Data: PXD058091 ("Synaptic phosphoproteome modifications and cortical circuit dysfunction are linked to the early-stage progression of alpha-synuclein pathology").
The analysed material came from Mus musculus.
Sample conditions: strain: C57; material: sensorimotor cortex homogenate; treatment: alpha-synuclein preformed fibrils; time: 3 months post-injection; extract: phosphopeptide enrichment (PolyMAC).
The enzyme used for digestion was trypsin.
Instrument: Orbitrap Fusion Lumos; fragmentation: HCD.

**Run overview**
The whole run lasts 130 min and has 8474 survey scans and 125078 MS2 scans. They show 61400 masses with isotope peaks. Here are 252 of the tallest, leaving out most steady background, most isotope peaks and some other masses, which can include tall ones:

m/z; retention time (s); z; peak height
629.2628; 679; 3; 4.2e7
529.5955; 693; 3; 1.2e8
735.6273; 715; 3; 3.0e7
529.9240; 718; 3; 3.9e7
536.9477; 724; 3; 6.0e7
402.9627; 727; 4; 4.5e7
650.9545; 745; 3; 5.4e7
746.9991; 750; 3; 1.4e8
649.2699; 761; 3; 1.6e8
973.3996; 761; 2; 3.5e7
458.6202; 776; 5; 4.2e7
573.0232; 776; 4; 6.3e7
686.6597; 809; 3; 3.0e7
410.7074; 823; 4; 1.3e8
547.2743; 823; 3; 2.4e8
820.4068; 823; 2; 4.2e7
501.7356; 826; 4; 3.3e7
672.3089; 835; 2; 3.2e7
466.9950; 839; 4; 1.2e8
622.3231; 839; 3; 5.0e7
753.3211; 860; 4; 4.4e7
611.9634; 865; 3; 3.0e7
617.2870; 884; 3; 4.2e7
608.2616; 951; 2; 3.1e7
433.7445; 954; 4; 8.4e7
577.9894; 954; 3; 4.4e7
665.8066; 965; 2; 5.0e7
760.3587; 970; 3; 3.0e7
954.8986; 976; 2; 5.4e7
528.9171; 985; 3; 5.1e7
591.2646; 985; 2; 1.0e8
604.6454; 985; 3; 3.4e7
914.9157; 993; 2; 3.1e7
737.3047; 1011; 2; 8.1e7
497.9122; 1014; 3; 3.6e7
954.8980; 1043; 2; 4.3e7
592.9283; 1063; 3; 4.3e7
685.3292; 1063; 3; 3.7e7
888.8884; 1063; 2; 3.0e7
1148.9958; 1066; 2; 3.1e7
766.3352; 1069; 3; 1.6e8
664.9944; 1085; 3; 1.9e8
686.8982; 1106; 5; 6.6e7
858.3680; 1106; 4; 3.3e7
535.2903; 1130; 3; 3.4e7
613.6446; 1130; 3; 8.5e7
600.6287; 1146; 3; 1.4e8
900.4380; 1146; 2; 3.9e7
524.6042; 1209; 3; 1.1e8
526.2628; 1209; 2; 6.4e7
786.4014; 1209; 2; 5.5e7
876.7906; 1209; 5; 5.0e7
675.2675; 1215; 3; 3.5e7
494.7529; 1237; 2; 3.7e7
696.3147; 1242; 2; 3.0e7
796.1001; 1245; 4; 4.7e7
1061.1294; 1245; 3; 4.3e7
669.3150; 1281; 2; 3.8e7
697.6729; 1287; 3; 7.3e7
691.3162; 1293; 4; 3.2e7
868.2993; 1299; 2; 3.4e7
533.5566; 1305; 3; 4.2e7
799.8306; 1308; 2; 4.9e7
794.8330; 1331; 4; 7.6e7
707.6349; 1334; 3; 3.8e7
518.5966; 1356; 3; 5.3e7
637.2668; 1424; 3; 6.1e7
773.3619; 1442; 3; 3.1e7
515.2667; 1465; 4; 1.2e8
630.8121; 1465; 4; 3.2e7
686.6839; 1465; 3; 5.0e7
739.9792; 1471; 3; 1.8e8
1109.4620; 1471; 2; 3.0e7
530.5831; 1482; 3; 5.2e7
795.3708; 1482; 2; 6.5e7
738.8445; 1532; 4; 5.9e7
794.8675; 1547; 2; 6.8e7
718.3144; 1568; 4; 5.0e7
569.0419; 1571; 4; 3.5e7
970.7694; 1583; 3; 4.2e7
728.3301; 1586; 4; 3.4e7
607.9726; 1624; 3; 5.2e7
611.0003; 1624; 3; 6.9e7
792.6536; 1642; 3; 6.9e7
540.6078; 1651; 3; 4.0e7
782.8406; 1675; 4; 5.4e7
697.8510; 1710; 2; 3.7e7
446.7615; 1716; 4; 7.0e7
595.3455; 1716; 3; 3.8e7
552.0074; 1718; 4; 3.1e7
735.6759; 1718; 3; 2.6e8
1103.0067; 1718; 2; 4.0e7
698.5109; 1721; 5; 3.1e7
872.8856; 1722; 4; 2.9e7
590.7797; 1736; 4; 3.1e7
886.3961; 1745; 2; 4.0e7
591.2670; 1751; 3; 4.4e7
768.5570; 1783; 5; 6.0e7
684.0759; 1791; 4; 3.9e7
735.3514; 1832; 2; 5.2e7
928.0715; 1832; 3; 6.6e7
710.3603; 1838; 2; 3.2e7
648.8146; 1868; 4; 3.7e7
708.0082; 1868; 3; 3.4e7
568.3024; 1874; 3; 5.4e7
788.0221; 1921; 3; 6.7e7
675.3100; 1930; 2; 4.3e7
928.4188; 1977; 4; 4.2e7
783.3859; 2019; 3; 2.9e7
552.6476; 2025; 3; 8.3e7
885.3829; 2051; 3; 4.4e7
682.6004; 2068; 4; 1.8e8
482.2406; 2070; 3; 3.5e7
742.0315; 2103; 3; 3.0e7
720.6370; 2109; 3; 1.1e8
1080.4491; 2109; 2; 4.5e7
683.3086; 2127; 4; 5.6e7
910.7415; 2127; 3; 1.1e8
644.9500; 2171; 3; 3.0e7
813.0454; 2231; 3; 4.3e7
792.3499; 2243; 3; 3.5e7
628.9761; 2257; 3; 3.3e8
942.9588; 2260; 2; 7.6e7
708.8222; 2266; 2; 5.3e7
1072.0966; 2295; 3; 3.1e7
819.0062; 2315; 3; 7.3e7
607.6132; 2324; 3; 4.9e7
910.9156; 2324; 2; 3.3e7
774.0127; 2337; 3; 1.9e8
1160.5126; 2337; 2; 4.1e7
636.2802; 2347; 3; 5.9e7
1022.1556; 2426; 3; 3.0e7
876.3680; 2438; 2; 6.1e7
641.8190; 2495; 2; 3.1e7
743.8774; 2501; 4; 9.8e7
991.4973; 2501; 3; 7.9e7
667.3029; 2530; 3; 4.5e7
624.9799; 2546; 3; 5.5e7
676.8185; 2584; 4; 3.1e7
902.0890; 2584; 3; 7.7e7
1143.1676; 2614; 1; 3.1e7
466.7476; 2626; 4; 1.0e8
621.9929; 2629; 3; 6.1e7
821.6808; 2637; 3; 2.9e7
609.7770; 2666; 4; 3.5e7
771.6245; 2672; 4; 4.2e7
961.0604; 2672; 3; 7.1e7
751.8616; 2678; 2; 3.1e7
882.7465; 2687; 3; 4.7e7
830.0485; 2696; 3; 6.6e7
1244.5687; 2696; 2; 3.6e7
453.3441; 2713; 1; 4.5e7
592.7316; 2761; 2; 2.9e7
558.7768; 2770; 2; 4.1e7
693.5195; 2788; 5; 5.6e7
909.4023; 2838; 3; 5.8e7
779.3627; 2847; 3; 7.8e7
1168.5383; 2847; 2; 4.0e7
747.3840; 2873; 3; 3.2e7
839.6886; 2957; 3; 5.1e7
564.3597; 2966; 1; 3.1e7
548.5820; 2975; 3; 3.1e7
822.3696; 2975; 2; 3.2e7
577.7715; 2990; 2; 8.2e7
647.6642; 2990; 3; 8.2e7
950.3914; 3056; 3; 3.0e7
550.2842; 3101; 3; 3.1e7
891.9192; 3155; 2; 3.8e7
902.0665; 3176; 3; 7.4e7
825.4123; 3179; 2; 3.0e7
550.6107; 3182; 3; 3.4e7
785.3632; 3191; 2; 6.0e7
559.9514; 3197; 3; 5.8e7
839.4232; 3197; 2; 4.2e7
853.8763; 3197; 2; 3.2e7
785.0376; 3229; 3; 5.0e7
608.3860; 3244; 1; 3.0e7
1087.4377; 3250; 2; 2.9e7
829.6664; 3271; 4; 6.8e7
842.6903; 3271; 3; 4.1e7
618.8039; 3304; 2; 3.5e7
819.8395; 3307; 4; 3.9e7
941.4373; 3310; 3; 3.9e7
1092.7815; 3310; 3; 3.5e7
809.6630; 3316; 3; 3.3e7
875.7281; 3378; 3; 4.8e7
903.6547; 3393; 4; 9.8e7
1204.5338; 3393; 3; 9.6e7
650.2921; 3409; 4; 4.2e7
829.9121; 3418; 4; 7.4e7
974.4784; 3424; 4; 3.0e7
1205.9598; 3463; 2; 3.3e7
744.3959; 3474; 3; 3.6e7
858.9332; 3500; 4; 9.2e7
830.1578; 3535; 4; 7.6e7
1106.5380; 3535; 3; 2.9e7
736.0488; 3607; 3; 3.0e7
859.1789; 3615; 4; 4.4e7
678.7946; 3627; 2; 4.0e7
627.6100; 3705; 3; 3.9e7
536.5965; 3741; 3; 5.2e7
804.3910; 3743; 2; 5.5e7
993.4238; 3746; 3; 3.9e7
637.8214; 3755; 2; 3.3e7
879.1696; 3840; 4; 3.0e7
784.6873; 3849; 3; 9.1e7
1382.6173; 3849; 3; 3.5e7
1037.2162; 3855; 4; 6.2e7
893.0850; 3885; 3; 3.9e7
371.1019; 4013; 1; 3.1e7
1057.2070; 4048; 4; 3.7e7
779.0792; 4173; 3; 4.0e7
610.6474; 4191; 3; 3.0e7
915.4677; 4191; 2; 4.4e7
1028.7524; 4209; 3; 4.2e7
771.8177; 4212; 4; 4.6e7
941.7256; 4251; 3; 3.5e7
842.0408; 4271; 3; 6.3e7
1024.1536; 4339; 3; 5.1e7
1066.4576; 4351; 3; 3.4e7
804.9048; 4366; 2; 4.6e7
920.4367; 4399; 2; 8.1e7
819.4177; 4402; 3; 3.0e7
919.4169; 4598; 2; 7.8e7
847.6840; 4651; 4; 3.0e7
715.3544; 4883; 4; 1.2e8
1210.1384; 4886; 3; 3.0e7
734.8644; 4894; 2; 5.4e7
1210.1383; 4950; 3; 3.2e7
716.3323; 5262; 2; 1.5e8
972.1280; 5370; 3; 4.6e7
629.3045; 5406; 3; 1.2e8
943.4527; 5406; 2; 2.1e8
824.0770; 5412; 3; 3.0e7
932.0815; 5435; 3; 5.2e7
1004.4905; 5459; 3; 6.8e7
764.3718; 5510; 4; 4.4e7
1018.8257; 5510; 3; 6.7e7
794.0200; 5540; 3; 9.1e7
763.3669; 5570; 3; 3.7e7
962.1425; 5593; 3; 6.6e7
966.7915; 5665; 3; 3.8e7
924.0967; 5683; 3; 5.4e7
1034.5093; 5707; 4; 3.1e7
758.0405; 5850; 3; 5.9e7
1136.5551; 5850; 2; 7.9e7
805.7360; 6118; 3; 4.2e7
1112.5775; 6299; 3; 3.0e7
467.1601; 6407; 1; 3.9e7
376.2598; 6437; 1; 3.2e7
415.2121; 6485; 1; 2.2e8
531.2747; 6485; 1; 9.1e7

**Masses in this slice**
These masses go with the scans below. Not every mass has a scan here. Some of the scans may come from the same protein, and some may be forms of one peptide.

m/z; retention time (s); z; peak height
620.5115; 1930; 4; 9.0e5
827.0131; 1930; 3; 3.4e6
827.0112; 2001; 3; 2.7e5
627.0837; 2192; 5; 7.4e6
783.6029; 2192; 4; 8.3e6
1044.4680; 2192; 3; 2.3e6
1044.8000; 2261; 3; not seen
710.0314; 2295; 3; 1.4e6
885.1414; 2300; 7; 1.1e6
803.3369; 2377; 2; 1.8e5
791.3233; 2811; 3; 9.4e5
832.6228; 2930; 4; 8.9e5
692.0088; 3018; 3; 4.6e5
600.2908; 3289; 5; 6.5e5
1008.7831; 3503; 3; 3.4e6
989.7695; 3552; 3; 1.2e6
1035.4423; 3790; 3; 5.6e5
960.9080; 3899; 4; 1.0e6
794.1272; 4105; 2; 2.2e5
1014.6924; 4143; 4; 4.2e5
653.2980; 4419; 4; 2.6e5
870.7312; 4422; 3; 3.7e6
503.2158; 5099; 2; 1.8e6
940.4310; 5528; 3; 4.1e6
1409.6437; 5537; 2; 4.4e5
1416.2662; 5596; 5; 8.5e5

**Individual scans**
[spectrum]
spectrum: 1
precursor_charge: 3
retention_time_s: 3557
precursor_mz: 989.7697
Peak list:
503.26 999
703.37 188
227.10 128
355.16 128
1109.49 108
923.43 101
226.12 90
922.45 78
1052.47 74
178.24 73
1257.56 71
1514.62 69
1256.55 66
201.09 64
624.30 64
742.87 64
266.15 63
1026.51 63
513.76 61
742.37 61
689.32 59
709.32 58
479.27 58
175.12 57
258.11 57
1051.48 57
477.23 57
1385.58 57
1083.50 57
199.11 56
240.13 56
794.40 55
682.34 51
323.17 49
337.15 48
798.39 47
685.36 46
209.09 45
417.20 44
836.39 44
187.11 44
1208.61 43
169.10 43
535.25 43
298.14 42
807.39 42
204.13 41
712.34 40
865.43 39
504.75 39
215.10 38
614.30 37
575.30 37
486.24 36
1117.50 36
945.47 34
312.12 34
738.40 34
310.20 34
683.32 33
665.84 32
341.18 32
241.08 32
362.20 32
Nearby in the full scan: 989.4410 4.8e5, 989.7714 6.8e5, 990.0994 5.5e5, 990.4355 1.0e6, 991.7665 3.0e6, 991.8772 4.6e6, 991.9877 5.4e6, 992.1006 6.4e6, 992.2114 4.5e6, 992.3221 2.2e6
Potential peptides:
- GS(ph)PVRHSPPELSQEEFGESFADPGSSR selected as M+1 - 70%
- GSPVRHS(ph)PPELSQEEFGESFADPGSSR selected as M+1 - 25%
Same sequence; the site is what is uncertain.
Protein: Protein transport protein Sec16A (Sec16a, E9QAT4)
Matched peaks (best match):
m/z 503.26: y(5)
m/z 703.37: b(7)-H3PO4
m/z 227.10: PE internal
m/z 1109.49: y(11)
m/z 923.43: y(9)
m/z 1052.47: y(10)
m/z 1257.56: y(12)+i
m/z 1514.62: y(14)
m/z 1256.55: y(12)
m/z 742.87: b(14)-H3PO4^2+i
m/z 1026.51: b(10)-H3PO4
m/z 513.76: b(10)-H3PO4^2
m/z 742.37: b(14)-H3PO4^2
m/z 689.32: y(7)
m/z 479.27: b(5)-H3PO4
m/z 175.12: y(1)
m/z 258.11: QE internal
m/z 1385.58: y(13)
m/z 1083.50: y(20)^2
m/z 199.11: PE-CO internal
m/z 323.17: b(4)-H3PO4
m/z 209.09: PE-H2O internal
m/z 836.39: y(8)
m/z 486.24: y(5)-NH3

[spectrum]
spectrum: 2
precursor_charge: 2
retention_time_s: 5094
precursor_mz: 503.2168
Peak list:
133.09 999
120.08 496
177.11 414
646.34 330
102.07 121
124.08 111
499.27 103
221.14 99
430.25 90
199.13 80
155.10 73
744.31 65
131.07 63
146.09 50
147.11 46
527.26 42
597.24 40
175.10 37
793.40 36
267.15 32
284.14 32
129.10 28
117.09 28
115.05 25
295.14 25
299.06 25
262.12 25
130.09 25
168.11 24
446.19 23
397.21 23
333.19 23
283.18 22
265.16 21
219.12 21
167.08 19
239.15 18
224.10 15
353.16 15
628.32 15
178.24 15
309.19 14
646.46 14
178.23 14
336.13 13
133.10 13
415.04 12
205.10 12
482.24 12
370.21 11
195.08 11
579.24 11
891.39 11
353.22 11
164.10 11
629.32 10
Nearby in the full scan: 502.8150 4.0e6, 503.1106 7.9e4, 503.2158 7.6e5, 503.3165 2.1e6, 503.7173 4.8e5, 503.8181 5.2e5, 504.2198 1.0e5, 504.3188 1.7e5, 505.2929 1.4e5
Potential peptides:
- GGFFS(ph)PWK - 99%
Protein: Membrane-associated guanylate kinase, WW and PDZ domain-containing protein 2 (Magi2, Q9WVQ1)
Matched peaks:
m/z 120.08: Imm-F
m/z 646.34: y(5)-H3PO4
m/z 499.27: y(4)-H3PO4
m/z 430.25: y(3)
m/z 744.31: y(5)
m/z 147.11: y(1)
m/z 597.24: y(4)
m/z 793.40: y(6)-H3PO4
m/z 129.10: y(1)-H2O
m/z 115.05: b(2)
m/z 262.12: b(3)
m/z 130.09: y(1)-NH3
m/z 446.19: y(6)^2
m/z 397.21: y(6)-H3PO4^2
m/z 333.19: y(2)
m/z 579.24: y(4)-H2O

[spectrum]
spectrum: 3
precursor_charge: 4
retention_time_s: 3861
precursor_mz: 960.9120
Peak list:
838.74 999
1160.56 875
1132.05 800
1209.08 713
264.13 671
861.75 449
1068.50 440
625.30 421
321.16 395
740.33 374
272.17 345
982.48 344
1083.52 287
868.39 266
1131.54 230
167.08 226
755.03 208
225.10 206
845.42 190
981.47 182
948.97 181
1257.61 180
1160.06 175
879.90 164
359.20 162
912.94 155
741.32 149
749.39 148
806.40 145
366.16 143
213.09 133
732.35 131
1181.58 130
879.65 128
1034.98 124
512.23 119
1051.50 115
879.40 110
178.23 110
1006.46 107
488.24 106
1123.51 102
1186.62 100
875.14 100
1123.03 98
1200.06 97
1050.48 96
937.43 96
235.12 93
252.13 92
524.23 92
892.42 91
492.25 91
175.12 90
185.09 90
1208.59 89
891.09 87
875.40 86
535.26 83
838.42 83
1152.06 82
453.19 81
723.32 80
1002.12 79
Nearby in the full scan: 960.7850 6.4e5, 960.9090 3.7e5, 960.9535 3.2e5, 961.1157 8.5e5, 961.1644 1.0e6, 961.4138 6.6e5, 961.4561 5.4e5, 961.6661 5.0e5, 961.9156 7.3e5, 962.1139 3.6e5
Potential peptides:
- MPHSAS(ph)FPDVDTTSNYHAQDYGSALSLQDHESPR - 65%
- MPHSASFPDVDTTS(ph)NYHAQDYGSALSLQDHESPR - 5%
Same sequence; the site is what is uncertain.
Protein: Sorbin and SH3 domain-containing protein 2 (Sorbs2, Q3UTJ2), if the peptide is right
Matched peaks (best match):
m/z 1068.50: y(9)
m/z 625.30: y(5)
m/z 740.33: y(6)
m/z 272.17: y(2)
m/z 868.39: y(7)
m/z 981.47: y(8)
m/z 359.20: y(3)
m/z 366.16: b(3)
m/z 1181.58: y(10)
m/z 488.24: y(4)
m/z 1050.48: y(9)-H2O
m/z 937.43: y(17)^2
m/z 524.23: b(5)
m/z 175.12: y(1)
m/z 453.19: b(4)

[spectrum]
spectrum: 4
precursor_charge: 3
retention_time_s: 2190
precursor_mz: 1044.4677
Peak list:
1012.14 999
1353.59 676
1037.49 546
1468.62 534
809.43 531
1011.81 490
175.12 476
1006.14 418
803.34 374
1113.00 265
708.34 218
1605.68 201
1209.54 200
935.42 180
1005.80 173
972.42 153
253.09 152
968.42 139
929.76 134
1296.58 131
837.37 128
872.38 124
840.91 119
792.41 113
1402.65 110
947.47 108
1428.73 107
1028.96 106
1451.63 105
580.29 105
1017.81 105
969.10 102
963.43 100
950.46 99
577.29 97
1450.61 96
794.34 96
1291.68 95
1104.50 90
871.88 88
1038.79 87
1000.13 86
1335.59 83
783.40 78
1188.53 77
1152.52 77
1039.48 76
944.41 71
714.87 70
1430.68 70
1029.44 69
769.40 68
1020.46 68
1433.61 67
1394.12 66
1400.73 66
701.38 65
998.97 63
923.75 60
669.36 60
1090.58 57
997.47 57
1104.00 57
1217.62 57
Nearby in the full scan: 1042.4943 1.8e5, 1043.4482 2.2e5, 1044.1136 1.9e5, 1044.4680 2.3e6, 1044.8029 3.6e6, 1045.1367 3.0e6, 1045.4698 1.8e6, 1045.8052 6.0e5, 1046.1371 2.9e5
Potential peptides:
- KTPEGRAS(ph)PALGSGHHDGSGDSLEMSSLDR - 90%
- KT(ph)PEGRASPALGSGHHDGSGDSLEMSSLDR - 5%
Same sequence; the site is what is uncertain.
Protein: Mitochondrial import receptor subunit TOM70 (Tomm70, Q9CZW5)
Matched peaks (best match):
m/z 1012.14: parent-H3PO4^3+i
m/z 1353.59: y(13)
m/z 1037.49: y(9)
m/z 1468.62: y(14)
m/z 809.43: b(8)-H3PO4
m/z 1011.81: parent-H3PO4^3
m/z 175.12: y(1)
m/z 803.34: y(15)^2
m/z 1113.00: y(22)^2
m/z 708.34: y(6)
m/z 1605.68: y(15)
m/z 1209.54: y(11)
m/z 972.42: y(19)^2
m/z 253.09: HD internal
m/z 1296.58: y(12)
m/z 837.37: y(7)
m/z 872.38: y(16)^2+i
m/z 840.91: b(17)-H3PO4^2
m/z 1402.65: y(28)-H3PO4^2
m/z 1428.73: b(15)-H3PO4
m/z 1028.96: y(20)^2
m/z 1451.63: y(28)^2
m/z 950.46: y(8)
m/z 577.29: y(5)
m/z 1450.61: y(14)-H2O
m/z 794.34: y(15)-H2O^2
m/z 1291.68: b(14)-H3PO4
m/z 1104.50: y(22)-H2O^2+i
m/z 871.88: y(16)^2
m/z 1038.79: parent-NH3^3
m/z 1335.59: y(13)-H2O
m/z 783.40: b(16)-H3PO4^2
m/z 1152.52: y(10)
m/z 714.87: b(15)-H3PO4^2
m/z 1020.46: y(9)-NH3
m/z 998.97: b(21)-H3PO4^2
m/z 669.36: b(6)
m/z 1104.00: y(22)-H2O^2

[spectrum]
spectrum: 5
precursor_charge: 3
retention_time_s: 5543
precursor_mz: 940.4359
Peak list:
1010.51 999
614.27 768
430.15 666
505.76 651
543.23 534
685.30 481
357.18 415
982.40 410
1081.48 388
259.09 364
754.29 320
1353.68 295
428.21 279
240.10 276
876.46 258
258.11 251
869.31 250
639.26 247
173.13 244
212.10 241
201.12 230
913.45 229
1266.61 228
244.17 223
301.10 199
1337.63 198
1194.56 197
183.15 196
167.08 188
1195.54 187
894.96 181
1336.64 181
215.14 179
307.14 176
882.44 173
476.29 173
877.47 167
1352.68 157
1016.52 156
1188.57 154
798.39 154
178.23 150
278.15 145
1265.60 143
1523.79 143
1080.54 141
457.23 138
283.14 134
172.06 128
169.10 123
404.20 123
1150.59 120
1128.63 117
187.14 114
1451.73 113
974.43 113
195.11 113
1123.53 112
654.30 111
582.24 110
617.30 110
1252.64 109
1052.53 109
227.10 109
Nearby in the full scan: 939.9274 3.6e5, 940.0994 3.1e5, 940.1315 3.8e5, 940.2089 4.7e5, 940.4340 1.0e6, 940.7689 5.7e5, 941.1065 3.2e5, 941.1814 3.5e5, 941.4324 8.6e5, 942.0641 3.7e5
Potential peptides:
- SMPNLGDEMLS(ph)PITLEPPQNGLC(cam)PK selected as M+1 - 45%
- S(ph)MPNLGDEMLSPITLEPPQNGLC(cam)PK selected as M+1 - 35%
Same sequence; the site is what is uncertain.
Protein: Sorbin and SH3 domain-containing protein 2 (Sorbs2, Q3UTJ2), if the peptide is right
Matched peaks (best match):
m/z 1010.51: y(9)
m/z 505.76: y(9)^2
m/z 1353.68: y(12)
m/z 913.45: y(8)
m/z 244.17: y(2)
m/z 457.23: y(8)^2
m/z 404.20: y(3)
m/z 1252.64: y(11)

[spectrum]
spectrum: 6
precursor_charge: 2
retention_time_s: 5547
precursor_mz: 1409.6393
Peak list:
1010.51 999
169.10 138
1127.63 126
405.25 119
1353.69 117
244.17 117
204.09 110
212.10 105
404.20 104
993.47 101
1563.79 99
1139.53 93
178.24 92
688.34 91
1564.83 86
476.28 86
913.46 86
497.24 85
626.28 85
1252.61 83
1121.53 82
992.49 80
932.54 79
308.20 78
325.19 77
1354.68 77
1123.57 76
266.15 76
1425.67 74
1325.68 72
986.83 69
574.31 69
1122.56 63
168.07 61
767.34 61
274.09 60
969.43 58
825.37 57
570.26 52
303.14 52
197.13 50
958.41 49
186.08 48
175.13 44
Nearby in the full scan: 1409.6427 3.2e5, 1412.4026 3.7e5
Potential peptides:
- SMPNLGDEMLS(ph)PITLEPPQNGLC(cam)PK - 75%
- S(ph)MPNLGDEMLSPITLEPPQNGLC(cam)PK - 10%
Same sequence; the site is what is uncertain.
Protein: Sorbin and SH3 domain-containing protein 2 (Sorbs2, Q3UTJ2)
Matched peaks (best match):
m/z 1010.51: y(9)
m/z 1353.69: y(12)
m/z 244.17: y(2)
m/z 212.10: PN internal
m/z 404.20: y(3)
m/z 993.47: y(9)-NH3
m/z 688.34: y(6)
m/z 913.46: y(8)
m/z 497.24: PNLGD internal
m/z 626.28: PNLGDE internal
m/z 1252.61: y(11)
m/z 1121.53: y(10)-H2O
m/z 325.19: PNL internal
m/z 574.31: y(5)

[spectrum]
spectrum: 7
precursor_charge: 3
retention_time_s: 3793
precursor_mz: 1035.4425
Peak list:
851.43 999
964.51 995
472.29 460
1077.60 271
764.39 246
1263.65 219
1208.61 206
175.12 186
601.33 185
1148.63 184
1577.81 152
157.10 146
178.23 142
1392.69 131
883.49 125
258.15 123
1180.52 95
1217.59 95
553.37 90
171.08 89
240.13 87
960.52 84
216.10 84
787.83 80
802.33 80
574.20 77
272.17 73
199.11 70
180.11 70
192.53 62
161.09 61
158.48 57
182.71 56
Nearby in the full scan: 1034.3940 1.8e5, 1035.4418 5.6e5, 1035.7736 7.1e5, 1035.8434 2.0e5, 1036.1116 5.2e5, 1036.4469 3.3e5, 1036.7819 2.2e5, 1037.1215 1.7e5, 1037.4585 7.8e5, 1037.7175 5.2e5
Potential peptides:
- GVTSNTSDS(ph)ESSS(ph)KGQEDAILSYEPVTR - 15%
- GVTSNTSDS(ph)ES(ph)SSKGQEDAILSYEPVTR - 10%
- GVTSNTSDS(ph)ESS(ph)SKGQEDAILSYEPVTR - 10%
- GVTSNTSDSES(ph)SS(ph)KGQEDAILSYEPVTR - 10%
Same sequence; the site is what is uncertain.
Protein: Disks large homolog 3 (Dlg3, P70175), if the peptide is right
Matched peaks (best match):
m/z 851.43: y(7)
m/z 964.51: y(8)
m/z 472.29: y(4)
m/z 1077.60: y(9)
m/z 764.39: y(6)
m/z 1263.65: y(11)
m/z 175.12: y(1)
m/z 601.33: y(5)
m/z 1148.63: y(10)
m/z 1577.81: y(14)
m/z 157.10: b(2)
m/z 1392.69: y(12)
m/z 258.15: b(3)
m/z 1180.52: y(21)-H3PO4^2
m/z 240.13: b(3)-H2O
m/z 216.10: NT internal

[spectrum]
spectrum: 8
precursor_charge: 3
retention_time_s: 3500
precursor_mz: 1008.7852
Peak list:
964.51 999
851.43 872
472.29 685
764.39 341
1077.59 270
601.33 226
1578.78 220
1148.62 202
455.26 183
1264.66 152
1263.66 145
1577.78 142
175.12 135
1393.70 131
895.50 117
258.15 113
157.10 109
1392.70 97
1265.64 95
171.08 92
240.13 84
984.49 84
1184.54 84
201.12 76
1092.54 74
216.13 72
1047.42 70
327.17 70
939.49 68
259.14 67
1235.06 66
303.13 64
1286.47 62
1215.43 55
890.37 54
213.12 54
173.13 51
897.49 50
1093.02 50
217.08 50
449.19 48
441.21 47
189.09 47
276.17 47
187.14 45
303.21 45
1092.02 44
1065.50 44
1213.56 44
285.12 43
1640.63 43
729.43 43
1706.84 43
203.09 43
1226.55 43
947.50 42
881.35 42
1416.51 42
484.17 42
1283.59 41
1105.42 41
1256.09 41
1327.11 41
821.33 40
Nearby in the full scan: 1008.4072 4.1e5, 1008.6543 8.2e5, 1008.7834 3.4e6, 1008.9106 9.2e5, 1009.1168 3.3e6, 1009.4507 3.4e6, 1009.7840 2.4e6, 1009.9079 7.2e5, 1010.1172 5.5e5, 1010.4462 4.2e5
Potential peptides:
- GVTSNTS(ph)DSESSSKGQEDAILSYEPVTR - 45%
- GVTSNT(ph)SDSESSSKGQEDAILSYEPVTR - 20%
- GVTS(ph)NTSDSESSSKGQEDAILSYEPVTR - 20%
Same sequence; the site is what is uncertain.
Protein: Disks large homolog 3 (Dlg3, P70175)
Matched peaks (best match):
m/z 964.51: y(8)
m/z 851.43: y(7)
m/z 472.29: y(4)
m/z 764.39: y(6)
m/z 1077.59: y(9)
m/z 601.33: y(5)
m/z 1578.78: y(14)+i
m/z 1148.62: y(10)
m/z 455.26: y(4)-NH3
m/z 1264.66: y(11)+i
m/z 1263.66: y(11)
m/z 1577.78: y(14)
m/z 175.12: y(1)
m/z 1393.70: y(12)+i
m/z 258.15: b(3)
m/z 157.10: b(2)
m/z 1392.70: y(12)
m/z 171.08: TS-H2O internal
m/z 240.13: b(3)-H2O
m/z 201.12: VT internal
m/z 216.13: SK internal
m/z 1047.42: b(11)-H3PO4
m/z 327.17: b(4)-H2O
m/z 259.14: y(2)-NH3
m/z 303.13: TSN internal
m/z 173.13: VT-CO internal
m/z 217.08: SE internal
m/z 441.21: b(5)-H2O
m/z 189.09: TS internal
m/z 276.17: y(2)
m/z 1092.02: y(20)^2
m/z 285.12: TSN-H2O internal
m/z 881.35: b(17)^2

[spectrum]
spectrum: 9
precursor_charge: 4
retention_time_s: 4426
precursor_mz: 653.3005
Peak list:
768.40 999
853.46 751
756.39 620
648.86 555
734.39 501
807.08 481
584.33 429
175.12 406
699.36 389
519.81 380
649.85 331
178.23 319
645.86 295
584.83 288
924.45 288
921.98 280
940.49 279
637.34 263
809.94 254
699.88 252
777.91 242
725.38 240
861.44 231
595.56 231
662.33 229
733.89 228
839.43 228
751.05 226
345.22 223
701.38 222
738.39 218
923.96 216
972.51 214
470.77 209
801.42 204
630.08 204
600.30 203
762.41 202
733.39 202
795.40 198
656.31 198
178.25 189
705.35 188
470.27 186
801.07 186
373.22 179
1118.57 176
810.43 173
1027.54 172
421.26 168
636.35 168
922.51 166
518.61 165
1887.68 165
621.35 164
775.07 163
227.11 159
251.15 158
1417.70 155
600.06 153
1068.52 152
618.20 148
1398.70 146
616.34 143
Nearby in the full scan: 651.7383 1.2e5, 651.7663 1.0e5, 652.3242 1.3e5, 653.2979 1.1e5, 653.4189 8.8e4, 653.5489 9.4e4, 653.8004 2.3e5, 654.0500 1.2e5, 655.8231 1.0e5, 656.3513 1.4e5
Potential peptides:
- GLLHGWS(ph)QSS(ph)TEEVPRDVVPTR - 40%
- GLLHGWSQS(ph)S(ph)TEEVPRDVVPTR - 25%
- GLLHGWS(ph)QSST(ph)EEVPRDVVPTR - 15%
- GLLHGWSQS(ph)ST(ph)EEVPRDVVPTR - 10%
Same sequence; the site is what is uncertain.
Protein: Sorbin and SH3 domain-containing protein 2 (Sorbs2, Q3UTJ2)
Matched peaks (best match):
m/z 648.86: y(11)^2
m/z 584.33: y(10)^2
m/z 175.12: y(1)
m/z 519.81: y(9)^2
m/z 861.44: b(8)-H3PO4
m/z 733.89: y(13)-H3PO4^2
m/z 470.77: y(8)^2+i
m/z 733.39: b(7)-H3PO4
m/z 470.27: y(8)^2
m/z 373.22: y(3)
m/z 421.26: b(4)
m/z 922.51: y(8)-NH3

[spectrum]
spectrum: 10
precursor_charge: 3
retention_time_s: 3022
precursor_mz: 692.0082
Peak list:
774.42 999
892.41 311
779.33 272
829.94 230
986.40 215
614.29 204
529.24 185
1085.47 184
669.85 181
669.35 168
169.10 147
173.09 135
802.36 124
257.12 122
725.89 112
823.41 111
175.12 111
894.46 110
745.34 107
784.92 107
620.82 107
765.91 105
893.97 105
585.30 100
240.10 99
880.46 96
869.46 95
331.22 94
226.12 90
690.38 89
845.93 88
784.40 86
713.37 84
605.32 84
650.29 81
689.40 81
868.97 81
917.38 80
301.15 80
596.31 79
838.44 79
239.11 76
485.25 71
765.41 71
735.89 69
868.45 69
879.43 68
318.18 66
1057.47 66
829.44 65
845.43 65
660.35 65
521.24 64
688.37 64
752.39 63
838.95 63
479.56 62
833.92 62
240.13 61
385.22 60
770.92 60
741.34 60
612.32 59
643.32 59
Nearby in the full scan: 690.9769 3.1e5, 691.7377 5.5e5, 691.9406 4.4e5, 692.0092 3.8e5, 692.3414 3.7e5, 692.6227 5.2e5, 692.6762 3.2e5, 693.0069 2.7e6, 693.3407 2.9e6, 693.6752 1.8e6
Potential peptides:
- TAQQPAGLALENVAS(ph)PDRR - 99%
Protein: Junctional cadherin 5-associated protein (Jcad, Q5DTX6)
Matched peaks:
m/z 774.42: y(15)-H3PO4^2
m/z 173.09: b(2)
m/z 725.89: y(14)-H3PO4^2
m/z 823.41: y(15)^2
m/z 175.12: y(1)
m/z 331.22: y(2)
m/z 226.12: PAG internal
m/z 605.32: y(11)-H3PO4^2
m/z 301.15: b(3)
m/z 838.44: b(9)
m/z 612.32: y(5)-H3PO4

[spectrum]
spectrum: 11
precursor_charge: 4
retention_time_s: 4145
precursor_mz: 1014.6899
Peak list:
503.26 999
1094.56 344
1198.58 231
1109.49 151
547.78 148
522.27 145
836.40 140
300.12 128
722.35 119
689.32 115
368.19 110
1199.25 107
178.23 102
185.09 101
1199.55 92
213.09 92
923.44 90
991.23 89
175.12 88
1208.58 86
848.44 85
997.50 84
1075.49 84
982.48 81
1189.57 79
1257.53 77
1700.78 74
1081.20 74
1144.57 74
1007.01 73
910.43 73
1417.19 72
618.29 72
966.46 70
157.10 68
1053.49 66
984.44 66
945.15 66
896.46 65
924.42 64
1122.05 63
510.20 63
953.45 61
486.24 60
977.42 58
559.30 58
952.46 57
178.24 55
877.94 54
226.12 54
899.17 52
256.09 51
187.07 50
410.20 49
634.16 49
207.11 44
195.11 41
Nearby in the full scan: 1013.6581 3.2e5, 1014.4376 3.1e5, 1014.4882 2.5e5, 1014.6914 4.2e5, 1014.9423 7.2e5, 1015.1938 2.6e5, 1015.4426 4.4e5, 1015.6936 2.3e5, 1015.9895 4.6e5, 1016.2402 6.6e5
Potential peptides:
- SPDPEMVPRGS(ph)PVRHS(ph)PPELSQEEFGESFADPGSSR selected as M+1 - 65%
- SPDPEMVPRGS(ph)PVRHSPPELS(ph)QEEFGESFADPGSSR selected as M+1 - 10%
- SPDPEMVPRGSPVRHS(ph)PPELS(ph)QEEFGESFADPGSSR selected as M+1 - 10%
Same sequence; the site is what is uncertain.
Protein: Protein transport protein Sec16A (Sec16a, E9QAT4)
Matched peaks (best match):
m/z 503.26: y(5)
m/z 1109.49: y(11)
m/z 836.40: y(8)
m/z 300.12: b(3)
m/z 689.32: y(7)
m/z 185.09: b(2)
m/z 923.44: y(9)
m/z 175.12: y(1)
m/z 618.29: y(6)
m/z 157.10: a(2)
m/z 486.24: y(5)-NH3
m/z 977.42: y(18)-H2O^2

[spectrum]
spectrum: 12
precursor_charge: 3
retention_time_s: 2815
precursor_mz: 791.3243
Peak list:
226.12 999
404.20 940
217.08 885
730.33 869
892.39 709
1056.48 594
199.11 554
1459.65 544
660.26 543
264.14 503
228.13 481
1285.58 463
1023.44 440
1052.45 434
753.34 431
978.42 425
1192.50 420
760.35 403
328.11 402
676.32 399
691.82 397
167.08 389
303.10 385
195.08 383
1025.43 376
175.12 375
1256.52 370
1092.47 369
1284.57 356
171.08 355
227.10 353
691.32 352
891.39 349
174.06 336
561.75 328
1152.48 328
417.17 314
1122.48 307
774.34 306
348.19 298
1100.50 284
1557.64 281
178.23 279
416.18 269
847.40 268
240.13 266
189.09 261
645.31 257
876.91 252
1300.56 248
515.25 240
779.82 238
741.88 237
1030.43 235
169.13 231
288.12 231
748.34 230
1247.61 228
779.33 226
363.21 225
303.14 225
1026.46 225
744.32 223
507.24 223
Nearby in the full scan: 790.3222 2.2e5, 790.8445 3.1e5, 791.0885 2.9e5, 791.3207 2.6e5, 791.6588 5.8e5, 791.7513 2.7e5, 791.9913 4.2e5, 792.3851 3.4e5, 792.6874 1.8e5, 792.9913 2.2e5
Potential peptides:
- (ac)-METDAPQPGLAS(ph)PDSPHDPC(cam)K - 85%
Protein: RNA-binding protein Musashi homolog 1 (Msi1, Q61474)
Matched peaks:
m/z 404.20: y(3)
m/z 730.33: y(14)-H3PO4^2
m/z 1459.65: y(14)-H3PO4
m/z 1052.45: y(9)
m/z 753.34: y(6)
m/z 1192.50: y(11)-H3PO4
m/z 303.10: b(2)
m/z 174.06: b(1)
m/z 1557.64: y(14)
m/z 779.33: y(14)^2

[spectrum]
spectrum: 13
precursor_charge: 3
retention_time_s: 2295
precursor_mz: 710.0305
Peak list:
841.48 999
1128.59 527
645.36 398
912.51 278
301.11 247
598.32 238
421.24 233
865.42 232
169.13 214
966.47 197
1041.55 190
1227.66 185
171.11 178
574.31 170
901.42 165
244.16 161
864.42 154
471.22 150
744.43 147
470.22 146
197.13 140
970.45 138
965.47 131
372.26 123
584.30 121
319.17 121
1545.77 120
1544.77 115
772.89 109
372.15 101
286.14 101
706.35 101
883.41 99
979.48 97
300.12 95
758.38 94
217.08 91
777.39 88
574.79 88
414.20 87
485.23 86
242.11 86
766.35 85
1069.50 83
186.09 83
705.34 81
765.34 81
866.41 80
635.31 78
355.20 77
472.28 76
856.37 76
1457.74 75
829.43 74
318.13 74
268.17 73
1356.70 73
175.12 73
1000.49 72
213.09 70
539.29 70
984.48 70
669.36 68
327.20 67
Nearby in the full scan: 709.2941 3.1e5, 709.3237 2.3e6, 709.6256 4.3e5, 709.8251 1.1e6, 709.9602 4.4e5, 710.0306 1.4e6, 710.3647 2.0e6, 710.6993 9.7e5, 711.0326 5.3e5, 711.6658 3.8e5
Potential peptides:
- VADGQISTEVSEAPVASDKPK - 99%
Protein: Sodium- and chloride-dependent GABA transporter 1 (Slc6a1, P31648)
Matched peaks:
m/z 841.48: y(8)
m/z 1128.59: y(11)
m/z 645.36: y(6)
m/z 912.51: y(9)
m/z 301.11: DGQ internal
m/z 598.32: PVASDK internal
m/z 421.24: y(8)^2
m/z 169.13: PV-CO internal
m/z 1041.55: y(10)
m/z 1227.66: y(12)
m/z 171.11: b(2)
m/z 574.31: y(5)
m/z 901.42: b(9)
m/z 244.16: y(2)
m/z 471.22: b(5)
m/z 744.43: y(7)
m/z 470.22: PVASD internal
m/z 197.13: PV internal
m/z 372.26: y(3)
m/z 584.30: b(6)
m/z 1545.77: y(15)+i
m/z 1544.77: y(15)
m/z 772.89: y(15)^2
m/z 372.15: ADGQ internal
m/z 286.14: b(3)
m/z 883.41: b(9)-H2O
m/z 979.48: y(19)^2
m/z 300.12: STE-H2O internal
m/z 217.08: SE internal
m/z 414.20: DGQI internal
m/z 186.09: GQ internal
m/z 355.20: PVAS internal
m/z 1457.74: y(14)
m/z 829.43: y(16)^2
m/z 318.13: STE internal
m/z 268.17: APV internal
m/z 1356.70: y(13)
m/z 1000.49: b(10)

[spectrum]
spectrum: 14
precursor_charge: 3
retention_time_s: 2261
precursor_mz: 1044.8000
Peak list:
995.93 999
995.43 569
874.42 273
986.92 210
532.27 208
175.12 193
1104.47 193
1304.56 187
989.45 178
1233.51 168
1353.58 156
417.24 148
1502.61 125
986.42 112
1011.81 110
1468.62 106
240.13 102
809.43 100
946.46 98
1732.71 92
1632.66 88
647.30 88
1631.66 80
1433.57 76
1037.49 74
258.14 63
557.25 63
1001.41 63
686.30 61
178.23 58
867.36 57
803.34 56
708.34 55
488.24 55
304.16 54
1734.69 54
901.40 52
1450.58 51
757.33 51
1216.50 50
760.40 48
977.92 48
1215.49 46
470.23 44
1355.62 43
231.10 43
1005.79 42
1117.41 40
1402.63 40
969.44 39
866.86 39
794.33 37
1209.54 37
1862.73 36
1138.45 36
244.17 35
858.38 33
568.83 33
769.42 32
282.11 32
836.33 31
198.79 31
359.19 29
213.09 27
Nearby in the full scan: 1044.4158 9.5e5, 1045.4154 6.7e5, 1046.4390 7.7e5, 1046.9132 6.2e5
Potential peptides:
- KTPEGRAS(ph)PALGSGHHDGSGDSLEMSSLDR selected as M+1 - 60%
- KT(ph)PEGRASPALGSGHHDGSGDSLEMSSLDR selected as M+1 - 15%
- KTPEGRASPALGS(ph)GHHDGSGDSLEMSSLDR selected as M+1 - 10%
Same sequence; the site is what is uncertain.
Protein: Mitochondrial import receptor subunit TOM70 (Tomm70, Q9CZW5)
Matched peaks (best match):
m/z 175.12: y(1)
m/z 1104.47: y(22)-NH3^2
m/z 1353.58: y(13)
m/z 1011.81: parent-H3PO4^3
m/z 1468.62: y(14)
m/z 809.43: b(8)-H3PO4
m/z 1037.49: y(9)
m/z 803.34: y(15)^2
m/z 708.34: y(6)
m/z 1402.63: y(28)-H3PO4^2
m/z 794.33: y(15)-H2O^2
m/z 1209.54: y(11)

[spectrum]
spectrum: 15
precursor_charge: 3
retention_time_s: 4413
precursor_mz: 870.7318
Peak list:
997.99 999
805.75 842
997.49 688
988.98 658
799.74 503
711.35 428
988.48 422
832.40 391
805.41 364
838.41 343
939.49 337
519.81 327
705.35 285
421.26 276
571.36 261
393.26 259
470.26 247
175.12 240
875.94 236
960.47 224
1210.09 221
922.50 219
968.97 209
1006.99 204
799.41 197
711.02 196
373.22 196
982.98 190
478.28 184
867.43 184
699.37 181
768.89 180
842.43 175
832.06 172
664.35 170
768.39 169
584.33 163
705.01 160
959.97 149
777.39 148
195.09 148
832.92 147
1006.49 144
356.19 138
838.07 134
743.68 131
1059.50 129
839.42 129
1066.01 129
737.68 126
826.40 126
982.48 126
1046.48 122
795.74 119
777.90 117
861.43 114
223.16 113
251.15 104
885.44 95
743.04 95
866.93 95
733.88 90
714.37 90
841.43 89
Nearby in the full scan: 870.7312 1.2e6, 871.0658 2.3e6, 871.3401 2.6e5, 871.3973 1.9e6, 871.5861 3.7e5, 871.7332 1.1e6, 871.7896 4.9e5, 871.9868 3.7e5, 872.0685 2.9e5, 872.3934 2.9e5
Potential peptides:
- GLLHGWS(ph)QSS(ph)TEEVPRDVVPTR - 80%
- GLLHGWS(ph)QS(ph)STEEVPRDVVPTR - 10%
- GLLHGWS(ph)QSST(ph)EEVPRDVVPTR - 5%
Same sequence; the site is what is uncertain.
Protein: Sorbin and SH3 domain-containing protein 2 (Sorbs2, Q3UTJ2)
Matched peaks (best match):
m/z 838.41: parent-H3PO4^3+i
m/z 519.81: y(9)^2
m/z 421.26: b(4)
m/z 571.36: y(5)
m/z 393.26: a(4)
m/z 175.12: y(1)
m/z 373.22: y(3)
m/z 478.28: b(5)
m/z 699.37: y(12)^2
m/z 664.35: b(6)
m/z 584.33: y(10)^2
m/z 356.19: y(3)-NH3
m/z 838.07: parent-H3PO4^3
m/z 1046.48: y(18)-H3PO4^2
m/z 861.43: b(8)-H3PO4
m/z 733.88: y(13)-H3PO4^2
m/z 841.43: y(15)-H3PO4^2

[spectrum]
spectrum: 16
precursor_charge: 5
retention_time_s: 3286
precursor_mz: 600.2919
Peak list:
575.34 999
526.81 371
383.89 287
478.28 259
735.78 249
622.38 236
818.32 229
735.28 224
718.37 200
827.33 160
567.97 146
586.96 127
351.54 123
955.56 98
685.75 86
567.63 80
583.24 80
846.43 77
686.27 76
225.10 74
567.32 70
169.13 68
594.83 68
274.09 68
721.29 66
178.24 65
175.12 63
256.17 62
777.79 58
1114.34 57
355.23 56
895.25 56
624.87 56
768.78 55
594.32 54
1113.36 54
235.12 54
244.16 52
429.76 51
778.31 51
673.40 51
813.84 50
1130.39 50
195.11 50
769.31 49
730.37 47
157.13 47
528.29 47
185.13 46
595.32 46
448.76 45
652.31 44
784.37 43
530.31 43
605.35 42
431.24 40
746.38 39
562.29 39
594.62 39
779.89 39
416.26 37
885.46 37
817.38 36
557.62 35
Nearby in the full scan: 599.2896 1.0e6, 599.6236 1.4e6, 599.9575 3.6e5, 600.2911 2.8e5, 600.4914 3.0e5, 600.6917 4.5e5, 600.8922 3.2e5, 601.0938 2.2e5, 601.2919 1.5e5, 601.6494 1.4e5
Potential peptides:
- SHS(ph)DNGTDAFKEVPSPVPPPHVPPRPR - 40%
- SHSDNGTDAFKEVPS(ph)PVPPPHVPPRPR - 35%
- SHSDNGT(ph)DAFKEVPSPVPPPHVPPRPR - 10%
- S(ph)HSDNGTDAFKEVPSPVPPPHVPPRPR - 5%
Same sequence; the site is what is uncertain.
Protein: Sorbin and SH3 domain-containing protein 2 (Sorbs2, Q3UTJ2)
Matched peaks (best match):
m/z 575.34: y(10)^2
m/z 526.81: y(9)^2
m/z 383.89: y(10)^3
m/z 478.28: y(8)^2
m/z 622.38: y(5)
m/z 818.32: b(15)-NH3^2
m/z 351.54: y(9)^3
m/z 955.56: y(8)
m/z 225.10: b(2)
m/z 175.12: y(1)
m/z 624.87: y(11)^2
m/z 235.12: PH internal
m/z 429.76: y(7)^2
m/z 673.40: y(12)^2
m/z 195.11: PP internal
m/z 528.29: PPPHV internal
m/z 605.35: y(5)-NH3

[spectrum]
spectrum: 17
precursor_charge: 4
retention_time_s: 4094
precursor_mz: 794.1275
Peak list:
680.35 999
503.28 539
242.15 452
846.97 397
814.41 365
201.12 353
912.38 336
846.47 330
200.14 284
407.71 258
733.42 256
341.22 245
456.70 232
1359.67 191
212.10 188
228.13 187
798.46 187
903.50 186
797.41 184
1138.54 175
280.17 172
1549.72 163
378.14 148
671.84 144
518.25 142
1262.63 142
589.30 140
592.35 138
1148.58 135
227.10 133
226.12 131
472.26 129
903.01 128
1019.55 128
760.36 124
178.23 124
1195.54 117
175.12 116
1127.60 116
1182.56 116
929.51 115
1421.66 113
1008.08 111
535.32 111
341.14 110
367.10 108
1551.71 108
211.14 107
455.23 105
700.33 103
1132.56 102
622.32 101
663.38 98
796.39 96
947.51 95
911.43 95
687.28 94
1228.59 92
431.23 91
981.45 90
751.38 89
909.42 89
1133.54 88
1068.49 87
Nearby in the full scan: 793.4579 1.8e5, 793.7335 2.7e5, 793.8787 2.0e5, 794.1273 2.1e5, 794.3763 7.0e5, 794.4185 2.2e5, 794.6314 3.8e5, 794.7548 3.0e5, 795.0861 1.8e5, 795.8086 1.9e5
Potential peptides:
- LQVMIQPSEDIVRPEN(deam)GPEQPQAGS(ph)SASK - 80%
Protein: Sodium- and chloride-dependent GABA transporter 1 (Slc6a1, P31648), if the peptide is right
Matched peaks:
m/z 242.15: b(2)
m/z 814.41: y(9)-H3PO4
m/z 912.38: y(9)
m/z 407.71: y(9)-H3PO4^2
m/z 341.22: b(3)
m/z 456.70: y(9)^2
m/z 518.25: y(6)-H3PO4
m/z 589.30: y(7)-H3PO4
m/z 472.26: b(4)
m/z 455.23: b(4)-NH3
m/z 911.43: y(18)-H3PO4^2
m/z 687.28: y(7)
m/z 1133.54: y(22)-H3PO4^2

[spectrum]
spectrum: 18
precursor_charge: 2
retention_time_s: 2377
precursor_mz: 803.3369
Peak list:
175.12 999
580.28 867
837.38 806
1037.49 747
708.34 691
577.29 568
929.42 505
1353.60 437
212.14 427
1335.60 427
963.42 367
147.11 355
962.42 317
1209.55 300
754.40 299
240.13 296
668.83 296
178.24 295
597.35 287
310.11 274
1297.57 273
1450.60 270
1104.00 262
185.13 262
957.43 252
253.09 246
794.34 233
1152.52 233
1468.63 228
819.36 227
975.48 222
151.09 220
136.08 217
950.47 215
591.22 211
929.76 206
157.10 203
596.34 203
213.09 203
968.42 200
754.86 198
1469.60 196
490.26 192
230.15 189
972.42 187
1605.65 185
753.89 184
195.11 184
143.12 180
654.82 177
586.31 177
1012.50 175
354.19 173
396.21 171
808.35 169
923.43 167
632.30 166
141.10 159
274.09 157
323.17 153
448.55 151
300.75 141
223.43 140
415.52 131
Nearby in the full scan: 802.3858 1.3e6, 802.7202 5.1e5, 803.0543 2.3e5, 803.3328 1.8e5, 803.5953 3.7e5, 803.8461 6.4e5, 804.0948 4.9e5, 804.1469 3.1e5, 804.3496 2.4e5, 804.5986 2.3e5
Against scan 4, this peptide measures about 1525.72 Da lighter. Shared peaks include that scan's y(6), y(7), y(8), y(9), y(10), y(11), y(13) and y(14).
Potential peptides:
- HDGSGDSLEMSSLDR - 90%
Protein: Mitochondrial import receptor subunit TOM70 (Tomm70, Q9CZW5)
Matched peaks:
m/z 175.12: y(1)
m/z 837.38: y(7)
m/z 1037.49: y(9)
m/z 708.34: y(6)
m/z 577.29: y(5)
m/z 1353.60: y(13)
m/z 1335.60: y(13)-H2O
m/z 1209.55: y(11)
m/z 310.11: b(3)
m/z 1450.60: y(14)-H2O
m/z 253.09: b(2)
m/z 794.34: parent-H2O^2
m/z 1152.52: y(10)
m/z 1468.63: y(14)
m/z 819.36: y(7)-H2O
m/z 950.47: y(8)
m/z 490.26: y(4)

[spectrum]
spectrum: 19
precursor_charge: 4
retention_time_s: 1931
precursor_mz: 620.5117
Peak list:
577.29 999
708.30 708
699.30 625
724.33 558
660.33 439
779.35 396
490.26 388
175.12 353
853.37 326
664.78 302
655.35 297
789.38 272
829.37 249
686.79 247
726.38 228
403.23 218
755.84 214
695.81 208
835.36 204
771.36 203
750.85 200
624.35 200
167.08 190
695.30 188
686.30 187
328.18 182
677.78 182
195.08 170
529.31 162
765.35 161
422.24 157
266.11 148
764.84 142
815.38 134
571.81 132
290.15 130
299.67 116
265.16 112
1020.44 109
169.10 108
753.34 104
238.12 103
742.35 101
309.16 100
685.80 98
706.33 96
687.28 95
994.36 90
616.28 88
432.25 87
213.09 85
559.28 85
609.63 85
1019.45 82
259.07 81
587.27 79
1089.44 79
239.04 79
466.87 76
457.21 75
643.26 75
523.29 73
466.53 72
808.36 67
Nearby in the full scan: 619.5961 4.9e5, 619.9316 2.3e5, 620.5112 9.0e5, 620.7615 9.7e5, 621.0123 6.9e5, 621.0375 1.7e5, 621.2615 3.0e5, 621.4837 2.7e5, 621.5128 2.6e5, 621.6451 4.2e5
Relative to scan 18, the neutral mass is about 873.36 Da heavier. Recurring here: scan 18's y(1), y(4) and y(5).
Potential peptides:
- AS(ph)PALGSGHHDGSGDSLEM(ox)SSLDR - 98%
Protein: Mitochondrial import receptor subunit TOM70 (Tomm70, Q9CZW5)
Matched peaks:
m/z 577.29: y(5)
m/z 708.30: b(16)-H3PO4^2
m/z 724.33: y(6)
m/z 660.33: y(6)-CH4SO
m/z 490.26: y(4)
m/z 175.12: y(1)
m/z 853.37: y(7)
m/z 664.78: b(15)-H3PO4^2
m/z 789.38: y(7)-CH4SO
m/z 829.37: b(18)-H3PO4^2
m/z 403.23: y(3)
m/z 835.36: y(7)-H2O
m/z 765.35: b(17)-H3PO4^2+i
m/z 422.24: b(5)-H3PO4
m/z 764.84: b(17)-H3PO4^2
m/z 290.15: y(2)
m/z 169.10: PA internal
m/z 238.12: b(3)-H3PO4
m/z 309.16: b(4)-H3PO4
m/z 559.28: y(5)-H2O
m/z 239.04: b(2)

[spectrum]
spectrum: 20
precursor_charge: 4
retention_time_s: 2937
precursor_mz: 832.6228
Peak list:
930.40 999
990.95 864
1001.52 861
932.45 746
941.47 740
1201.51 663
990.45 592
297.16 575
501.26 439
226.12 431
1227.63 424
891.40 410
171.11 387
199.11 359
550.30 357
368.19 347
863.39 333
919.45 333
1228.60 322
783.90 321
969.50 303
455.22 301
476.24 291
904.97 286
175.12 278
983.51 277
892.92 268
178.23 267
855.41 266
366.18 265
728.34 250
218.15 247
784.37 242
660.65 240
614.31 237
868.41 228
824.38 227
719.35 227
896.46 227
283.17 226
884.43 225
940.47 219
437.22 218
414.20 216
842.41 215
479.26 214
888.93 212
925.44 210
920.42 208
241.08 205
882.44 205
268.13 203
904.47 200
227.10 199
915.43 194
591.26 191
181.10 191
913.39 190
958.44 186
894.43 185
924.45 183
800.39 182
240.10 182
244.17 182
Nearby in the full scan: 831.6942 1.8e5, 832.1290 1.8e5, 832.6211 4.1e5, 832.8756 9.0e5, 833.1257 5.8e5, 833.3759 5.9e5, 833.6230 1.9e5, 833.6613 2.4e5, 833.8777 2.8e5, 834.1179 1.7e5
Potential peptides:
- APQASIC(cam)SDVDGFPTSQATS(ph)PEPGKKDEEAK - 65%
- APQASIC(cam)SDVDGFPTS(ph)QATSPEPGKKDEEAK - 20%
- APQASIC(cam)SDVDGFPTSQAT(ph)SPEPGKKDEEAK - 15%
Same sequence; the site is what is uncertain.
Protein: Junctional cadherin 5-associated protein (Jcad, Q5DTX6)
Matched peaks (best match):
m/z 930.40: b(9)
m/z 990.95: y(18)^2+i
m/z 1001.52: y(9)
m/z 941.47: y(18)-H3PO4^2
m/z 1201.51: b(12)
m/z 990.45: y(18)^2
m/z 297.16: b(3)
m/z 501.26: y(9)^2
m/z 226.12: PQ internal
m/z 1227.63: y(11)
m/z 891.40: y(16)^2
m/z 171.11: PT-CO internal
m/z 199.11: PT internal
m/z 550.30: b(6)-H2O
m/z 368.19: b(4)
m/z 455.22: b(5)
m/z 476.24: y(4)
m/z 983.51: y(9)-H2O
m/z 892.92: y(17)-H3PO4^2
m/z 728.34: b(7)
m/z 218.15: y(2)
m/z 660.65: y(18)^3
m/z 614.31: y(11)^2
m/z 719.35: y(6)
m/z 283.17: PGK internal
m/z 437.22: b(5)-H2O
m/z 414.20: PTSQ internal
m/z 842.41: y(16)-H3PO4^2
m/z 904.47: y(8)
m/z 227.10: PE internal
m/z 591.26: y(5)
m/z 181.10: PT-H2O internal
m/z 958.44: y(26)^3

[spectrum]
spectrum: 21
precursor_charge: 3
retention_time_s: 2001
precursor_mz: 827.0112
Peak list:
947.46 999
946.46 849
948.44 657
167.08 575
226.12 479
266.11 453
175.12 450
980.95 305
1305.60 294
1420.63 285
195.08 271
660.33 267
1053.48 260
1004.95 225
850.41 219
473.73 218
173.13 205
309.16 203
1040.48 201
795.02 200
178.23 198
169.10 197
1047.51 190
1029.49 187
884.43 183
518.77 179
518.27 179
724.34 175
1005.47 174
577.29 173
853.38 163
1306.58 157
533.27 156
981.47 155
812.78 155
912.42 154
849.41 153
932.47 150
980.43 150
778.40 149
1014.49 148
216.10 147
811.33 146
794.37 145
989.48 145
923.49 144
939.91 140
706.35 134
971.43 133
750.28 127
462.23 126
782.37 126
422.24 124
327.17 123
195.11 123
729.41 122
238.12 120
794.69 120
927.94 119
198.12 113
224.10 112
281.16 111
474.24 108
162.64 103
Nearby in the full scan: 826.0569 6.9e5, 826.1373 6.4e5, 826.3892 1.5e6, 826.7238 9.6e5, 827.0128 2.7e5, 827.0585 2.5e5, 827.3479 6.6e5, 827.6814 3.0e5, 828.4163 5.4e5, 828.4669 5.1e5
Potential peptides:
- ASPALGS(ph)GHHDGSGDSLEM(ox)SSLDR - 45%
- AS(ph)PALGSGHHDGSGDSLEM(ox)SSLDR - 35%
- ASPALGSGHHDGS(ph)GDSLEM(ox)SSLDR - 5%
Same sequence; the site is what is uncertain.
Protein: Mitochondrial import receptor subunit TOM70 (Tomm70, Q9CZW5)
Matched peaks (best match):
m/z 948.44: y(8)-H2O
m/z 175.12: y(1)
m/z 660.33: y(6)-CH4SO
m/z 1053.48: y(9)
m/z 309.16: b(4)-H2O
m/z 724.34: y(6)
m/z 577.29: y(5)
m/z 853.38: y(7)
m/z 811.33: y(15)^2
m/z 422.24: b(5)-H2O
m/z 327.17: b(4)
m/z 238.12: b(3)-H2O

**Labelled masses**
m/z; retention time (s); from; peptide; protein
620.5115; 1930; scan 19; AS(ph)PALGSGHHDGSGDSLEM(ox)SSLDR; Tomm70
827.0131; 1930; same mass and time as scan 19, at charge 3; AS(ph)PALGSGHHDGSGDSLEM(ox)SSLDR; Tomm70
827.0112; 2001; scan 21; ASPALGS(ph)GHHDGSGDSLEM(ox)SSLDR (site uncertain); Tomm70
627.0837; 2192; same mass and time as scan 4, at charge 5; KTPEGRAS(ph)PALGSGHHDGSGDSLEMSSLDR (site uncertain); Tomm70
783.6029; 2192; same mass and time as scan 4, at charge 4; KTPEGRAS(ph)PALGSGHHDGSGDSLEMSSLDR (site uncertain); Tomm70
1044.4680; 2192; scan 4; KTPEGRAS(ph)PALGSGHHDGSGDSLEMSSLDR (site uncertain); Tomm70
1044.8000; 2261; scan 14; KTPEGRAS(ph)PALGSGHHDGSGDSLEMSSLDR selected as M+1 (site uncertain); Tomm70
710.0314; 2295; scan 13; VADGQISTEVSEAPVASDKPK; Slc6a1
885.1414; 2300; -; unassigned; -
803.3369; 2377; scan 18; HDGSGDSLEMSSLDR; Tomm70
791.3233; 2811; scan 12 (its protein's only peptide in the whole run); (ac)-METDAPQPGLAS(ph)PDSPHDPC(cam)K; Msi1 (rests on one peptide)
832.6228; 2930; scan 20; APQASIC(cam)SDVDGFPTSQATS(ph)PEPGKKDEEAK (site uncertain); Jcad
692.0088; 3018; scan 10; TAQQPAGLALENVAS(ph)PDRR; Jcad
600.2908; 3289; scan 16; SHS(ph)DNGTDAFKEVPSPVPPPHVPPRPR (site uncertain); Sorbs2
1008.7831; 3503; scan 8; GVTSNTS(ph)DSESSSKGQEDAILSYEPVTR (site uncertain); Dlg3
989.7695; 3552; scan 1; GS(ph)PVRHSPPELSQEEFGESFADPGSSR selected as M+1 (site uncertain); Sec16a
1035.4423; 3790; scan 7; GVTSNTSDS(ph)ESSS(ph)KGQEDAILSYEPVTR (only a guess); Dlg3, if the peptide is right
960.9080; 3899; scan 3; MPHSAS(ph)FPDVDTTSNYHAQDYGSALSLQDHESPR (uncertain); Sorbs2, if the peptide is right
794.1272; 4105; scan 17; LQVMIQPSEDIVRPEN(deam)GPEQPQAGS(ph)SASK (uncertain); Slc6a1, if the peptide is right
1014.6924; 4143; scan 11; SPDPEMVPRGS(ph)PVRHS(ph)PPELSQEEFGESFADPGSSR selected as M+1 (site uncertain); Sec16a
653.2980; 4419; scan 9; GLLHGWS(ph)QSS(ph)TEEVPRDVVPTR (site uncertain); Sorbs2
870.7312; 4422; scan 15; GLLHGWS(ph)QSS(ph)TEEVPRDVVPTR (site uncertain); Sorbs2
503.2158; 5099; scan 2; GGFFS(ph)PWK; Magi2
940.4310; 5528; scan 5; SMPNLGDEMLS(ph)PITLEPPQNGLC(cam)PK selected as M+1 (only a guess); Sorbs2, if the peptide is right
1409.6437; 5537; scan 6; SMPNLGDEMLS(ph)PITLEPPQNGLC(cam)PK (site uncertain); Sorbs2
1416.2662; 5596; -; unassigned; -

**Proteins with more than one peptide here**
- Scans 1 and 11: 2 peptides of Protein transport protein Sec16A (Sec16a, E9QAT4). These scans cover residues 2043-2078 of its 2357 residues.
- Scans 4, 14, 18, 19 and 21: 3 peptides of Mitochondrial import receptor subunit TOM70 (Tomm70, Q9CZW5). These scans cover residues 87-116 of its 611 residues.
- Scans 6, 9, 15 and 16: 3 peptides of Sorbin and SH3 domain-containing protein 2 (Sorbs2, Q3UTJ2). These scans cover residues 237-263, 568-589 and 602-626 of its 1180 residues. Scans 3 and 5 may belong here too.
- Scans 10 and 20: 2 peptides of Junctional cadherin 5-associated protein (Jcad, Q5DTX6). These scans cover residues 874-892 and 1146-1176 of its 1320 residues.